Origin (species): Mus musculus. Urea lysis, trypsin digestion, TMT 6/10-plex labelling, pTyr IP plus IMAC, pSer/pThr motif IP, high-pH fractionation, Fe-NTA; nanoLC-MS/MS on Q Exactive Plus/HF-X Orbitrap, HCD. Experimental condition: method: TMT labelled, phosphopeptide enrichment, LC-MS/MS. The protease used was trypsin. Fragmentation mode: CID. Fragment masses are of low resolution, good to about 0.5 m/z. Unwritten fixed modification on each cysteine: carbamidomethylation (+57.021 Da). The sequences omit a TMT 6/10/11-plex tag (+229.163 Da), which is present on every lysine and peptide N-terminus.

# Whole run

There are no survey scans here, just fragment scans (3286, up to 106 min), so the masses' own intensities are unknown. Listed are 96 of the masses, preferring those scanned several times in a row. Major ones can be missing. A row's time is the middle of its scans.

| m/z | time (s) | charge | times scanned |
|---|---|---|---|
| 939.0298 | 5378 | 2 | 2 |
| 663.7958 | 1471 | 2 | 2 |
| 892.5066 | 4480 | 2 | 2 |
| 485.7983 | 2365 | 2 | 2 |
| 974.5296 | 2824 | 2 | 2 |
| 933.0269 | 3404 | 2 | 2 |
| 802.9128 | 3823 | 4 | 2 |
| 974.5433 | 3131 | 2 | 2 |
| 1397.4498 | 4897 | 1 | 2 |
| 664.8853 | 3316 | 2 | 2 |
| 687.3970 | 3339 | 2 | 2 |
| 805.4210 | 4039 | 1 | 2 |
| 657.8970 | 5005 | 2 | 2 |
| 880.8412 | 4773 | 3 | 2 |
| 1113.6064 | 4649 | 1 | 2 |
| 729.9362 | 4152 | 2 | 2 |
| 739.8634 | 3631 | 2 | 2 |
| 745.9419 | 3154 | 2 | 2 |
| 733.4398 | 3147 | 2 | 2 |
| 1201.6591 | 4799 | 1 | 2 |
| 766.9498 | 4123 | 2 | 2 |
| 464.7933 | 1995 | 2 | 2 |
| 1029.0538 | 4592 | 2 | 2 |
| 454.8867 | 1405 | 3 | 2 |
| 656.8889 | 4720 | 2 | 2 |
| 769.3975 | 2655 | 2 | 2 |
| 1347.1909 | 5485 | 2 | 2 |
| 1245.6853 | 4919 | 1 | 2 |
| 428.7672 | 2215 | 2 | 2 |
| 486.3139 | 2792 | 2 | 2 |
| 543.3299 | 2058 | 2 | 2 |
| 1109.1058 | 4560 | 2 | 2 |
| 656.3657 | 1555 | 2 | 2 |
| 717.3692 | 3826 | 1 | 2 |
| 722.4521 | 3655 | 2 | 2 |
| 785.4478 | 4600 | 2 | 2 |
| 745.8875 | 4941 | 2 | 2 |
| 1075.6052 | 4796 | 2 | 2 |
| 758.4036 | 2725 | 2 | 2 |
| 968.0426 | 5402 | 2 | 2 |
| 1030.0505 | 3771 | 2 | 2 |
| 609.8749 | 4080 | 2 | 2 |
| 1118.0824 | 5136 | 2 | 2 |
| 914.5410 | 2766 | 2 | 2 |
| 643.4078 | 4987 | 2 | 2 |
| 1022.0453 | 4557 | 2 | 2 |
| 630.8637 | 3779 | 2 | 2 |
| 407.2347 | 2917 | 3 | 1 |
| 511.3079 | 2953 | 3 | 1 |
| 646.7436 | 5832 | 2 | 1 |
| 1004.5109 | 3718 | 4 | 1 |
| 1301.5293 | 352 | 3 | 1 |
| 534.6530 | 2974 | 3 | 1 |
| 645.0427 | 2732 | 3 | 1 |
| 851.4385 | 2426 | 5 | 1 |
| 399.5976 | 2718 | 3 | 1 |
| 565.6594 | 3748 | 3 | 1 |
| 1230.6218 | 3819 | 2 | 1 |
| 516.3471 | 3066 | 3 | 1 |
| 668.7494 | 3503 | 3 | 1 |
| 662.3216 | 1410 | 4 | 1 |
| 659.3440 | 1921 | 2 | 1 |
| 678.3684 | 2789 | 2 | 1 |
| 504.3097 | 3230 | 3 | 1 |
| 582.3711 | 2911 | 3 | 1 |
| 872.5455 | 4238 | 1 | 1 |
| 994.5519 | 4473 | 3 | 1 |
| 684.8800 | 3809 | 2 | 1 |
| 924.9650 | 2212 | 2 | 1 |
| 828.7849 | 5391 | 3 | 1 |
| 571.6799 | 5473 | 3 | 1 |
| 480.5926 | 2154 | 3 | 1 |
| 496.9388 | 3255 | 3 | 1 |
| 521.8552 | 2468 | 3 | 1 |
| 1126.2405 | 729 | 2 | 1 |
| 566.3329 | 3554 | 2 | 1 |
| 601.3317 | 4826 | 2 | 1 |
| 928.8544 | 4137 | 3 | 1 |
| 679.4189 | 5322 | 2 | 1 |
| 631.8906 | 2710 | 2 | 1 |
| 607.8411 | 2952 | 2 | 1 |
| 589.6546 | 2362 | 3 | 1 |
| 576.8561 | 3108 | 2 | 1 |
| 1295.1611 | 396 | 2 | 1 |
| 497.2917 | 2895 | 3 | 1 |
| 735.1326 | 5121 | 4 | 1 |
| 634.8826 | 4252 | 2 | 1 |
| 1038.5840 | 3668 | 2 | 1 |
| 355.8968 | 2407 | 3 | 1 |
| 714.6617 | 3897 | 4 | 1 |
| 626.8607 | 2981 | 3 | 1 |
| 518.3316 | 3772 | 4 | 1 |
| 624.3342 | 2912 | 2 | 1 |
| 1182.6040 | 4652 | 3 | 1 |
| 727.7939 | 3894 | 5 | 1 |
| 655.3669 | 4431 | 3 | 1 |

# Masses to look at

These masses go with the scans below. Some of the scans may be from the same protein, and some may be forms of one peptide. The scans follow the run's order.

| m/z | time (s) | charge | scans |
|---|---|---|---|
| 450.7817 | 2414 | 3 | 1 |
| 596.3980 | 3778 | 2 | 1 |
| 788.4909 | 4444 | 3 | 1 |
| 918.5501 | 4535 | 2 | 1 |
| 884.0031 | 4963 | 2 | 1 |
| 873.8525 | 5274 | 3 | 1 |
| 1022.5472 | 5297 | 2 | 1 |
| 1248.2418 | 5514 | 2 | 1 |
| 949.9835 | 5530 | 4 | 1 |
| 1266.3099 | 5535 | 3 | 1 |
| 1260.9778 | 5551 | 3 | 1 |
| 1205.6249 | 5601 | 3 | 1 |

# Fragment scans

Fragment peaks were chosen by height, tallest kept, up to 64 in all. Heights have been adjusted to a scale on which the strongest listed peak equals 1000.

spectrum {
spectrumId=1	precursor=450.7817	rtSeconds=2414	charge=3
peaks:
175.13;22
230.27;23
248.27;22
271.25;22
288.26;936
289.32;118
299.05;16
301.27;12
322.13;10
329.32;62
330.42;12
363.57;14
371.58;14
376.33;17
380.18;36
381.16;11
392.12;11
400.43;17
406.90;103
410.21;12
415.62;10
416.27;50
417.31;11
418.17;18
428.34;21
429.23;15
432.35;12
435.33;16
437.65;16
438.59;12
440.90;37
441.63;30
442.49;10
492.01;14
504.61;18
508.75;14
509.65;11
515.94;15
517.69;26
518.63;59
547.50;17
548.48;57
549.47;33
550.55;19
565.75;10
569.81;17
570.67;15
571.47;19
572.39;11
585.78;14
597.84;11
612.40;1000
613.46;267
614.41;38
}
Peaks accounted for: none
Best match: no confident match

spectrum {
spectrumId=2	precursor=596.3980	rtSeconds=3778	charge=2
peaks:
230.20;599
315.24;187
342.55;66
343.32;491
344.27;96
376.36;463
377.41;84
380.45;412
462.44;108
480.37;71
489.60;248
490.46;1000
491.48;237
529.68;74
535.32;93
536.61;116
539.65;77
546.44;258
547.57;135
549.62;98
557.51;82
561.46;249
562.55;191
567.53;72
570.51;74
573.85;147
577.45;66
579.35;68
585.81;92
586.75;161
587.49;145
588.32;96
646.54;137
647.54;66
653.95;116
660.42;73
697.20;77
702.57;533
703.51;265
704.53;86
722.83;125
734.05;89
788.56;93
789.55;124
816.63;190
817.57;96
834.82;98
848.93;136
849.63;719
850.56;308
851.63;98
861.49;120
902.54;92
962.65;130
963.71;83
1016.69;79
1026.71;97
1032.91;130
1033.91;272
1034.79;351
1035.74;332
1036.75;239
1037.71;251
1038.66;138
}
Peaks accounted for: {"490.46": "b2", "849.63": "y6", "702.57": "y5", "343.32": "b1", "376.36": "y1", "850.56": "y6 isotope", "546.44": "y3", "561.46": "a3", "491.48": "b2 isotope", "816.63": "b6", "587.49": "p-H2O^2+", "646.54": "b4", "462.44": "a2", "817.57": "b6 isotope", "788.56": "a6", "377.41": "y1 isotope", "647.54": "b4 isotope"}
Best match: LFVGGIK, probability 0.40 or LFGVGLK, probability 0.20 or something else, probability 0.40
Another sequence also explains some of the peaks.

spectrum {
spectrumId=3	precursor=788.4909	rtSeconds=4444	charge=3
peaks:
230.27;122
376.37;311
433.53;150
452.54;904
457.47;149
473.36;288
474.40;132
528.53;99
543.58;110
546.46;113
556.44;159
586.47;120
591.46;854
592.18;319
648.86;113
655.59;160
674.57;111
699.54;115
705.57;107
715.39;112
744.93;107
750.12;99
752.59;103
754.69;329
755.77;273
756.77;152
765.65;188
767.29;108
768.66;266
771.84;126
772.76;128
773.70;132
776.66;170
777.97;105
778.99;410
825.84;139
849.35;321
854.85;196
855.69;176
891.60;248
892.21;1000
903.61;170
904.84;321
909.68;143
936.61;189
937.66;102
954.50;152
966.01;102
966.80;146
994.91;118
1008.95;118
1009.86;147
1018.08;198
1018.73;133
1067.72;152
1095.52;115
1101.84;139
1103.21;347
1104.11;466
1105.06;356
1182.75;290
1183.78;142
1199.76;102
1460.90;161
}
Peaks accounted for: {"452.54": "y4^2+", "754.69": "b5", "904.84": "y12^2+", "592.18": "b9^2+", "376.37": "y1", "1182.75": "b9", "1018.08": "y14^2+", "903.61": "y4", "1460.90": "b11", "655.59": "b4", "556.44": "b3", "954.50": "y13^2+ or b7", "1067.72": "b8", "433.53": "y2", "457.47": "b2", "909.68": "b12^2+", "1183.78": "b9 isotope", "1018.73": "y5", "994.91": "b14^2+", "546.46": "y3", "648.86": "y7^2+", "705.57": "y8^2+", "966.01": "b13^2+", "528.53": "a3 or y3-H2O"}
Best match: VQVVVTVLDYDKIGK, probability 0.60 or VQVVVTVLDYDKLGK, probability 0.40
Mass alone cannot separate the I and L versions.

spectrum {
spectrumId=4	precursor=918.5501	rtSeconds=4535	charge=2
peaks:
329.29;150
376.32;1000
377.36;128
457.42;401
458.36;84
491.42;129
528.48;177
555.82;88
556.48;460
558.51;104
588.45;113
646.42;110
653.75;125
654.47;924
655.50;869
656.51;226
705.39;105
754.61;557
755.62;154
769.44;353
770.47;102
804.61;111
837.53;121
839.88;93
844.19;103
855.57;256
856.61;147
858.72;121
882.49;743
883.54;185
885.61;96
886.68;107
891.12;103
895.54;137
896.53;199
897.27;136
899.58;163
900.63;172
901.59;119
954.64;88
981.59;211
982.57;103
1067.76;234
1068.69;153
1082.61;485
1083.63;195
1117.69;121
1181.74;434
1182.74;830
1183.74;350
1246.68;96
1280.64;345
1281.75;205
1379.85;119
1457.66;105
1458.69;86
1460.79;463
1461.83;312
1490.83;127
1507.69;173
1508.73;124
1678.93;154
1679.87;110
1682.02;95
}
Peaks accounted for: {"376.32": "y1", "654.47": "y3", "1182.74": "b9", "882.49": "y5", "754.61": "b5 or y11^2+", "1082.61": "y7", "1460.79": "b11", "556.48": "b3", "1181.74": "y8", "457.42": "b2", "769.44": "y4", "1183.74": "b9 isotope", "1280.64": "y9", "1461.83": "b11 isotope", "855.57": "b6", "1067.76": "b8", "981.59": "y6", "1281.75": "y9 isotope", "1083.63": "y7 isotope", "883.54": "y5 isotope", "528.48": "a3", "1068.69": "b8 isotope", "329.29": "b1", "856.61": "b6 isotope", "491.42": "y2 or y6^2+", "377.36": "y1 isotope", "1490.83": "y11-NH3", "837.53": "b6-H2O", "1379.85": "y10", "982.57": "y6 isotope", "770.47": "y4 isotope", "954.64": "b7", "458.36": "b2 isotope"}
Best match: VQVVVTVLDYDK, probability 0.99

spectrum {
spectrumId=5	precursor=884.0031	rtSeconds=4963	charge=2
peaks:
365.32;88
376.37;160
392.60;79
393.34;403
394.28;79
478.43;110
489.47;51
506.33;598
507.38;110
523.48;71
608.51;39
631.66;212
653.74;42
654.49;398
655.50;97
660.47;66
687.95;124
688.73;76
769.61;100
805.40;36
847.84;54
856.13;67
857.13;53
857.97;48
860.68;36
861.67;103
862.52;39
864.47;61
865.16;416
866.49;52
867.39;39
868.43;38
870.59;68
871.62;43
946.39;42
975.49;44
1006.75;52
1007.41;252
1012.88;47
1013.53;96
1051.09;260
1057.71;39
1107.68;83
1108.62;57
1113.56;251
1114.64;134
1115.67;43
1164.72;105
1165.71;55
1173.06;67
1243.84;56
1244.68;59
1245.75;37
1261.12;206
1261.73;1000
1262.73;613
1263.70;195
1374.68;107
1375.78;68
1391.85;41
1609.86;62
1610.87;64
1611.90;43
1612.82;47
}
Peaks accounted for: {"1261.73": "y9", "1262.73": "y9 isotope", "506.33": "b2", "393.34": "b1", "654.49": "y3", "1113.56": "b8", "631.66": "y9^2+", "376.37": "y1", "1114.64": "b8 isotope", "687.95": "y10^2+", "478.43": "a2", "507.38": "b2 isotope", "1374.68": "b10-NH3 or y10", "1164.72": "y8", "769.61": "y4", "655.50": "y3 isotope", "365.32": "a1", "1107.68": "y7", "394.28": "b1 isotope", "523.48": "y2", "870.59": "b6", "660.47": "b4", "1108.62": "y7 isotope", "1243.84": "y9-H2O", "1165.71": "y8 isotope", "871.62": "b6 isotope", "1391.85": "b10"}
Best match: YLPGPLQDMFK, probability 0.99

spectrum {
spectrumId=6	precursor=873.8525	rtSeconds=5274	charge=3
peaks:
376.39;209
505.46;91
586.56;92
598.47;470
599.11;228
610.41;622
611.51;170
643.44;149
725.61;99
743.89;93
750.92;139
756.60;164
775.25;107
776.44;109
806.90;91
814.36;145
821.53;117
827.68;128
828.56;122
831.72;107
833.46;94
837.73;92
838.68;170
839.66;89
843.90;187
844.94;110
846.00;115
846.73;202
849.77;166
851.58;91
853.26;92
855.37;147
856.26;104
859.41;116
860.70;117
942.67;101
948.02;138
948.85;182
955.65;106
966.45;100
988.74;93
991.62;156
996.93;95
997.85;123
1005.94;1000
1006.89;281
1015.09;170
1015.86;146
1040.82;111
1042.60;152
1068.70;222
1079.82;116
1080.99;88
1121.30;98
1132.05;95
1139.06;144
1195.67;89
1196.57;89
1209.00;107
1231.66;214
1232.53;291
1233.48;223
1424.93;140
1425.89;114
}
Peaks accounted for: {"1005.94": "b14^2+", "610.41": "y3", "598.47": "y11^3+ or y6^2+", "1068.70": "b8", "376.39": "y1", "611.51": "y3 isotope", "838.68": "y5", "756.60": "b5", "643.44": "b4", "1424.93": "b11", "827.68": "b6", "821.53": "y5-NH3", "1425.89": "b11 isotope", "776.44": "y9^2+", "955.65": "b7", "725.61": "y4", "839.66": "y5 isotope"}
Best match: DNALLAQLIQDKLDAYK, probability 0.99

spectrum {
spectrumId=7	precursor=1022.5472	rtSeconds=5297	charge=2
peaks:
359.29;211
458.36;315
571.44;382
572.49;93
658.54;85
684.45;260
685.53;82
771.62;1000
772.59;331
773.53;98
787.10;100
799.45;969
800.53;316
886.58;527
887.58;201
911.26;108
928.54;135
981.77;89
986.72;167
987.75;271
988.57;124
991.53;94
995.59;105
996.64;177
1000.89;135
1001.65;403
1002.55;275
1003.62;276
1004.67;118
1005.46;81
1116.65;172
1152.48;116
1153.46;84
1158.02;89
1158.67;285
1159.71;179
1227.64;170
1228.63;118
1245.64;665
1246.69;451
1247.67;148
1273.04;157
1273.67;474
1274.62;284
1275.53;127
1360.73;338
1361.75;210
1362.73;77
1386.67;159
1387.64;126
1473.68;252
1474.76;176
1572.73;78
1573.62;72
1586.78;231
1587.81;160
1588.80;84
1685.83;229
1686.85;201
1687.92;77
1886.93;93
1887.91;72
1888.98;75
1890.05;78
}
Peaks accounted for: {"771.62": "y6", "799.45": "b5", "1245.64": "y10", "886.58": "y7", "1273.67": "b9", "1246.69": "y10 isotope", "1001.65": "y8", "571.44": "b3", "1360.73": "y11", "772.59": "y6 isotope", "800.53": "b5 isotope", "458.36": "b2", "1158.67": "b8", "1274.62": "b9 isotope", "1002.55": "y8 isotope", "684.45": "b4", "1473.68": "y12", "1586.78": "y13", "1685.83": "b12 or y14", "359.29": "b1 or y3", "1361.75": "y11 isotope", "887.58": "y7 isotope", "1159.71": "b8 isotope", "1474.76": "y12 isotope", "1116.65": "y9", "1227.64": "y10-H2O", "1587.81": "y13 isotope", "1386.67": "b10", "928.54": "b6", "1387.64": "b10 isotope", "572.49": "b3 isotope", "658.54": "y5", "685.53": "b4 isotope", "1572.73": "b11", "1573.62": "b11 isotope"}
Best match: EVLLDEDDDLWIALR, probability 0.99

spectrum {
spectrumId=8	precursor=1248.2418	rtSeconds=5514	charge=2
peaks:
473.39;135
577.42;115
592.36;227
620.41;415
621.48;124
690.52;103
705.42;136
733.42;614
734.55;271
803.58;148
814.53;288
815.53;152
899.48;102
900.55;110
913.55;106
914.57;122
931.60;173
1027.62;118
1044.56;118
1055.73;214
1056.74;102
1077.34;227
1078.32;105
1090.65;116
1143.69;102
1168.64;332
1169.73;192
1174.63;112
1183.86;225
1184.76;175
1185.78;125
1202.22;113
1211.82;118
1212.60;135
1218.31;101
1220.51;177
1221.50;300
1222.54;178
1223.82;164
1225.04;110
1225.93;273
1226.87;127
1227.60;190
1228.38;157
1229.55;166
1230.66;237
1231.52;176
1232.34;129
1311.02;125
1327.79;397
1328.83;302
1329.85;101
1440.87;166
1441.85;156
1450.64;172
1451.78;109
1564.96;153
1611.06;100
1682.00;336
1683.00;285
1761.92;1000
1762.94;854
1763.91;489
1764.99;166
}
Peaks accounted for: {"1327.79": "y10", "1682.00": "y14", "1168.64": "b9", "1328.83": "y10 isotope", "814.53": "b5", "1683.00": "y14 isotope", "1077.34": "y18^2+", "1169.73": "b9 isotope", "931.60": "y6", "1440.87": "y11", "1441.85": "y11 isotope", "1564.96": "b13", "815.53": "b5 isotope", "803.58": "y5", "914.57": "y6-NH3 or a7", "1027.62": "a8", "577.42": "y3", "913.55": "y6-H2O", "690.52": "y4", "1143.69": "y8", "1611.06": "y13"}
Best match: IPCVDAGLISPLVQLLNSK, probability 0.95 or IPCVDAGLISPVLQLLNSK, probability 0.05
Two adjacent residues could be the other way round.

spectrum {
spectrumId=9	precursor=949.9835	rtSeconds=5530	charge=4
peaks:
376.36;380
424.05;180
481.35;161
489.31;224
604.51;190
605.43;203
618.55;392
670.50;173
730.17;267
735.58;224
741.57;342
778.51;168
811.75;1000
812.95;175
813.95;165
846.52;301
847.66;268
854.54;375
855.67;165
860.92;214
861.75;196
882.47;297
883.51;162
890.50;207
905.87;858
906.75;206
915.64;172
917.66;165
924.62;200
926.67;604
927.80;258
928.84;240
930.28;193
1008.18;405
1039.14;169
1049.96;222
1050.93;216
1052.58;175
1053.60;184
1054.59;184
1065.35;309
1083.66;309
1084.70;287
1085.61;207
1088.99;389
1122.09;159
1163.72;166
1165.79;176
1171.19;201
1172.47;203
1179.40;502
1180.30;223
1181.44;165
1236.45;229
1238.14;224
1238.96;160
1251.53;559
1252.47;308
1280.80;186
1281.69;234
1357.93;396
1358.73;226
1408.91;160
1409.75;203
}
Peaks accounted for: {"811.75": "y11^2+", "905.87": "y20^3+", "926.67": "y13^2+", "1179.40": "y17^2+", "1008.18": "y14^2+", "1357.93": "y20^2+", "1088.99": "b17^2+", "376.36": "y1", "854.54": "b6", "741.57": "b5", "1083.66": "b8", "1065.35": "y15^2+", "730.17": "y10^2+", "860.92": "y12^2+", "670.50": "b4", "1039.14": "b16^2+", "1163.72": "b9-NH3", "855.67": "b6 isotope"}
Best match: VEIVAINDPFIDLNYMVYM[Oxidation]FQYDSTHGK, probability 0.85 or something else, probability 0.15

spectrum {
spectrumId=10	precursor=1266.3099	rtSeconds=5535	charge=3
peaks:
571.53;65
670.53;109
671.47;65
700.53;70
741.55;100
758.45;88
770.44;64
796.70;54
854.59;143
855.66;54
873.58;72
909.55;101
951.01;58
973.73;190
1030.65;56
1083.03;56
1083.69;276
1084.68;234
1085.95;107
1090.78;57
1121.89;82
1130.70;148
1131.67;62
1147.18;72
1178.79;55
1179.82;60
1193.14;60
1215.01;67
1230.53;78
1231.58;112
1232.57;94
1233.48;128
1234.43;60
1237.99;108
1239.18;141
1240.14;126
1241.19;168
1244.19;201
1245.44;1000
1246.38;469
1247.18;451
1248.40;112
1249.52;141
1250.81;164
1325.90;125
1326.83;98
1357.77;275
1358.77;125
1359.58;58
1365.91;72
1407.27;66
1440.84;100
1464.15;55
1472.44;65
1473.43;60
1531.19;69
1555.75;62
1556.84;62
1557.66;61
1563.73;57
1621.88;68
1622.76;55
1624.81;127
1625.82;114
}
The same neutral mass as scan 9, at another charge and at about the same time. The peaks in common include that scan's b4, b5, b6, b8 and y20^2+.
Peaks accounted for: {"1083.69": "b8", "1357.77": "y20^2+", "1084.68": "b8 isotope", "973.73": "b15^2+", "854.59": "b6", "670.53": "b4", "741.55": "b5", "1440.84": "b11", "758.45": "y5", "1121.89": "y16^2+", "873.58": "y6", "1621.88": "y11", "571.53": "b3", "1472.44": "y22^2+", "1622.76": "y11 isotope", "855.66": "b6 isotope"}
Best match: VEIVAINDPFIDLNYMVYM[Oxidation]FQYDSTHGK, probability 0.75 or VEIVAINDPFIDLNYM[Oxidation]VYMFQYDSTHGK, probability 0.15
Localization is not certain.

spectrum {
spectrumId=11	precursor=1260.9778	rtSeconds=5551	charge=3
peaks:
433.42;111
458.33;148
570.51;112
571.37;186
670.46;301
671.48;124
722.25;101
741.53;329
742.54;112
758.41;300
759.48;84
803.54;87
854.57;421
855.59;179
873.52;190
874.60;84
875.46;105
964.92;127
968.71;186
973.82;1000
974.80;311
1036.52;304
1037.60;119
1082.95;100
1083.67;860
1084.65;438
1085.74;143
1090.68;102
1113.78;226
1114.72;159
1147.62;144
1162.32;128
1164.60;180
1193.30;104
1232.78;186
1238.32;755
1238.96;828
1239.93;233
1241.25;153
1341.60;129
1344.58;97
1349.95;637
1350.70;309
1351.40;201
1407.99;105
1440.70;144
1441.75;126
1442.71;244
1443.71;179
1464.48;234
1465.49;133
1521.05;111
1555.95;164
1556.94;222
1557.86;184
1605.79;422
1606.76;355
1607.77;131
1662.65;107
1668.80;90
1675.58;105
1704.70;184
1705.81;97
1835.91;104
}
Against scan 9, the neutral mass is about 15.99 Da lighter. Recurring here: scan 9's b4, b5, b6 and b8. Shifted by that mass, divided by the ion's charge: that scan's y11^2+ to 803.54, y20^2+ to 1349.95.
Peaks accounted for: {"973.82": "b15^2+", "1083.67": "b8", "1349.95": "y20^2+", "1084.65": "b8 isotope", "1605.79": "y11", "854.57": "b6", "1606.76": "y11 isotope", "741.53": "b5", "1036.52": "y7", "670.46": "b4", "758.41": "y5", "1442.71": "y10", "1464.48": "y22^2+", "1113.78": "y16^2+", "873.52": "y6", "968.71": "b7", "571.37": "b3", "1704.70": "y12", "1164.60": "y8", "855.59": "b6 isotope", "1443.71": "y10 isotope", "1555.95": "b12 or b24^2+", "458.33": "b2", "1147.62": "y8-NH3", "1037.60": "y7 isotope", "742.54": "b5 isotope", "570.51": "y3", "1521.05": "y23^2+", "433.42": "y2", "1662.65": "y26^2+", "1835.91": "y13", "1705.81": "y12 isotope", "803.54": "y11^2+", "874.60": "y6 isotope", "759.48": "y5 isotope"}
Best match: VEIVAINDPFIDLNYMVYMFQYDSTHGK, probability 0.99

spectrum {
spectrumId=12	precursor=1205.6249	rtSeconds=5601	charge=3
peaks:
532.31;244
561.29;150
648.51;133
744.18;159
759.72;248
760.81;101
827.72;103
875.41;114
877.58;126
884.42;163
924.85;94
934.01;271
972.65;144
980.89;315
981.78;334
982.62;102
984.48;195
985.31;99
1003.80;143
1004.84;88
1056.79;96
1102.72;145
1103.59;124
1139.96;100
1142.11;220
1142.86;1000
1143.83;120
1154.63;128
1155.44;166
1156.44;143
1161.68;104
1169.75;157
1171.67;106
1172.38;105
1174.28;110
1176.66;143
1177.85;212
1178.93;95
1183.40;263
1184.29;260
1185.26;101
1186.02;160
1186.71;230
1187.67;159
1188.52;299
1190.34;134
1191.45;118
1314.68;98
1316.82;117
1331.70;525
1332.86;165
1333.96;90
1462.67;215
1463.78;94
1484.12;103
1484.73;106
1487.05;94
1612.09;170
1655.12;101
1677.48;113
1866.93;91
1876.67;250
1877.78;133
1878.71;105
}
Peaks accounted for: {"1142.86": "b19^2+", "1331.70": "y11", "980.89": "y17^2+", "934.01": "b15^2+", "1462.67": "y12", "984.48": "b16^2+", "1332.86": "y11 isotope", "561.29": "y4", "648.51": "y5", "875.41": "y7", "1677.48": "b28^2+", "1484.73": "b25^2+", "1314.68": "y11-NH3", "924.85": "y16^2+ or b15-H2O^2+", "1463.78": "y12 isotope", "1866.93": "b15"}
Best match: GGEEPLPEGLFWLLVTGQMPTEEQVSWLSR, probability 0.90

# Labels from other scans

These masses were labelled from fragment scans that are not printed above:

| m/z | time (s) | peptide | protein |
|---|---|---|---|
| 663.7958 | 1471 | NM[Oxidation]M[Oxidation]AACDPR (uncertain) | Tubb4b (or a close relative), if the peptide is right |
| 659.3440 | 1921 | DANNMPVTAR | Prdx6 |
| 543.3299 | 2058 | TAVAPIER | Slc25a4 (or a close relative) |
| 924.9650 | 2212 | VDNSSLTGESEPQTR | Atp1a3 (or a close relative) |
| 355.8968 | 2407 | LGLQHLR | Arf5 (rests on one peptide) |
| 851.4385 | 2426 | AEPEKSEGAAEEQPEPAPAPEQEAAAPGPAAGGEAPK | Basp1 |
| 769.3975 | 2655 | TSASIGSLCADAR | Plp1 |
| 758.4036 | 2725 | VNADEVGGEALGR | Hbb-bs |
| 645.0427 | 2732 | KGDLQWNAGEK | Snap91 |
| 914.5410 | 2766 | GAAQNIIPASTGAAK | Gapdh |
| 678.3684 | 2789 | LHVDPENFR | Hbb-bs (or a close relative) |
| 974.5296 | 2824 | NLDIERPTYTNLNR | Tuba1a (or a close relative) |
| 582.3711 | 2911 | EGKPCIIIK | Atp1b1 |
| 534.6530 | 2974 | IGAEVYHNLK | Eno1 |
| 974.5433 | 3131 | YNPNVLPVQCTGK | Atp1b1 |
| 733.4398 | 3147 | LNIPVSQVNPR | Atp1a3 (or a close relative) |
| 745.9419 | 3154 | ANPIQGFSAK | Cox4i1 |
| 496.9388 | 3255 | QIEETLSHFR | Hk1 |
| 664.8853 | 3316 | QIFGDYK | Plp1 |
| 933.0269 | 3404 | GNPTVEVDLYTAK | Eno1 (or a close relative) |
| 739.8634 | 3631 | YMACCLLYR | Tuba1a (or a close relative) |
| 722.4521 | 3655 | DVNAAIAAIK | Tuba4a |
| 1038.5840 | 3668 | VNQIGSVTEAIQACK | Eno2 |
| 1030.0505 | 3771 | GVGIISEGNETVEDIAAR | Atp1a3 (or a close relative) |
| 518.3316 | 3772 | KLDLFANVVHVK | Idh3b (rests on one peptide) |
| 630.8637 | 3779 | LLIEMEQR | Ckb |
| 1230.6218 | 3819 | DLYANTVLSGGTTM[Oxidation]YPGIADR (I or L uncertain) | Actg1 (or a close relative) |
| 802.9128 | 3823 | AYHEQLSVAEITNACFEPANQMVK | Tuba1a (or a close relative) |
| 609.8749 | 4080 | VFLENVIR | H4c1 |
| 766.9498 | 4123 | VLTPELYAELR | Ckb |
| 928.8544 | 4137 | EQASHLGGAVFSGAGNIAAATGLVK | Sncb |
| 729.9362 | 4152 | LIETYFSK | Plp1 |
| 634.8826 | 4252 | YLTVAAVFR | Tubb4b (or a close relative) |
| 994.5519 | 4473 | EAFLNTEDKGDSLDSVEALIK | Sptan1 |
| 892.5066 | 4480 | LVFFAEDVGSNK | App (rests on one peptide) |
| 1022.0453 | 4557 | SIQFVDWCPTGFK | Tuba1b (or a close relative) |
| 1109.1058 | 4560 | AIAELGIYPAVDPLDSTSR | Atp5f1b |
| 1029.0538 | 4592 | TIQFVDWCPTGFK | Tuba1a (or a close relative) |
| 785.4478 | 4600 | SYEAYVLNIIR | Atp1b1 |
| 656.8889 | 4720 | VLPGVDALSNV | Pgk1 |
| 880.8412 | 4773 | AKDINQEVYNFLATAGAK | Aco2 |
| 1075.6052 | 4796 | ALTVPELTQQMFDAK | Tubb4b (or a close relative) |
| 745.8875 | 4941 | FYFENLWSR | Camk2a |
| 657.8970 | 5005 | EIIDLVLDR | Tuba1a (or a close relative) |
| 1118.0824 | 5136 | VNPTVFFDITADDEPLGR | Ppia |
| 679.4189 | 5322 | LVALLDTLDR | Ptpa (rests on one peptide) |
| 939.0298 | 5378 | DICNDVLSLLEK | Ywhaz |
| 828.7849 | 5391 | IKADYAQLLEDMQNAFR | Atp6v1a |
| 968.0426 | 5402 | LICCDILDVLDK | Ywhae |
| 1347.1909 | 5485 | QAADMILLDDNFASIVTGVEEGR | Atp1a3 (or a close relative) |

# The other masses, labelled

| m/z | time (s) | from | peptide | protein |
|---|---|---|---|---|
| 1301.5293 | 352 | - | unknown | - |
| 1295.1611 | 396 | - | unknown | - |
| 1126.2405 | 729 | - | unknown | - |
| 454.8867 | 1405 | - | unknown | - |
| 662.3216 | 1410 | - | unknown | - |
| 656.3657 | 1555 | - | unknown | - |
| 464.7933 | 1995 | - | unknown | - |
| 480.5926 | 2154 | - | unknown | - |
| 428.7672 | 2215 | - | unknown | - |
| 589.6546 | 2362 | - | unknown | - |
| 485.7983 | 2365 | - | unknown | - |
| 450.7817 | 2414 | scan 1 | unknown | - |
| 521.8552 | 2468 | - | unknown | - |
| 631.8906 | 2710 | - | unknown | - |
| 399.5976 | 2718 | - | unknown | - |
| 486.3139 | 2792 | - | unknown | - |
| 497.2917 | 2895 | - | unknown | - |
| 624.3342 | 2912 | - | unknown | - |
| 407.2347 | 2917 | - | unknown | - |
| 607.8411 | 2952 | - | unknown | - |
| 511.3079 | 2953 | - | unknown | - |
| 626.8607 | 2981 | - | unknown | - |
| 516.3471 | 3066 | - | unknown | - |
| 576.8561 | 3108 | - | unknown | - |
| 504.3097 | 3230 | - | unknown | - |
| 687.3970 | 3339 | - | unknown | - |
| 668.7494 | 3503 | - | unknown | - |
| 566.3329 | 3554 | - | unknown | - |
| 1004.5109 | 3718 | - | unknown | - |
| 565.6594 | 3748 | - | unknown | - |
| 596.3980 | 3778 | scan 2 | LFVGGIK (only a guess) | - |
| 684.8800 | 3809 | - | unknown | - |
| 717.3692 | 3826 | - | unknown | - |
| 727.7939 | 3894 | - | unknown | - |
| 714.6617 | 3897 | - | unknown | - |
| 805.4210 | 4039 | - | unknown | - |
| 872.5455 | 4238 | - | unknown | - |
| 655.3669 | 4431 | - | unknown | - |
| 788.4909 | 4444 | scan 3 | VQVVVTVLDYDKIGK (I or L uncertain) | Syt1 (or a close relative) |
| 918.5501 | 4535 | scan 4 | VQVVVTVLDYDK | Syt1 (or a close relative) |
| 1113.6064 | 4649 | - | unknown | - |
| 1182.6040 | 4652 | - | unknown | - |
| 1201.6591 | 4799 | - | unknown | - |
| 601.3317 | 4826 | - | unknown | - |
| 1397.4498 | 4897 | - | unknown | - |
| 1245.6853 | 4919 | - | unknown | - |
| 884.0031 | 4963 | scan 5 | YLPGPLQDMFK | Cplx2 (or a close relative) |
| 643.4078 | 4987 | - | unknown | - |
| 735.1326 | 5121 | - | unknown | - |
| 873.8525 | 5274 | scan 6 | DNALLAQLIQDKLDAYK | Stxbp1 |
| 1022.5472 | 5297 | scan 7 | EVLLDEDDDLWIALR | Stxbp1 |
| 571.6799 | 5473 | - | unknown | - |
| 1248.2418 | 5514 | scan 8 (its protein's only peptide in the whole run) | IPCVDAGLISPLVQLLNSK | Rap1gds1 (rests on one peptide) |
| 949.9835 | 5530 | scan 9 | VEIVAINDPFIDLNYMVYM[Oxidation]FQYDSTHGK | Gapdh |
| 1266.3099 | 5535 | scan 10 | VEIVAINDPFIDLNYMVYM[Oxidation]FQYDSTHGK (site uncertain) | Gapdh |
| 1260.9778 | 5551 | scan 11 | VEIVAINDPFIDLNYMVYMFQYDSTHGK | Gapdh |
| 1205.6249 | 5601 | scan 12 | GGEEPLPEGLFWLLVTGQMPTEEQVSWLSR | Cs |
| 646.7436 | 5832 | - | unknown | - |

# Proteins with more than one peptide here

- Scans 3 and 4: 2 peptides of Synaptotagmin-1 (Syt1, P46096). These scans cover residues 355-369 of its 421 residues. Each could also come from a close relative.
- Scans 6 and 7: 2 peptides of Syntaxin-binding protein 1 (Stxbp1, O08599). These scans cover residues 197-213 and 278-292 of its 594 residues.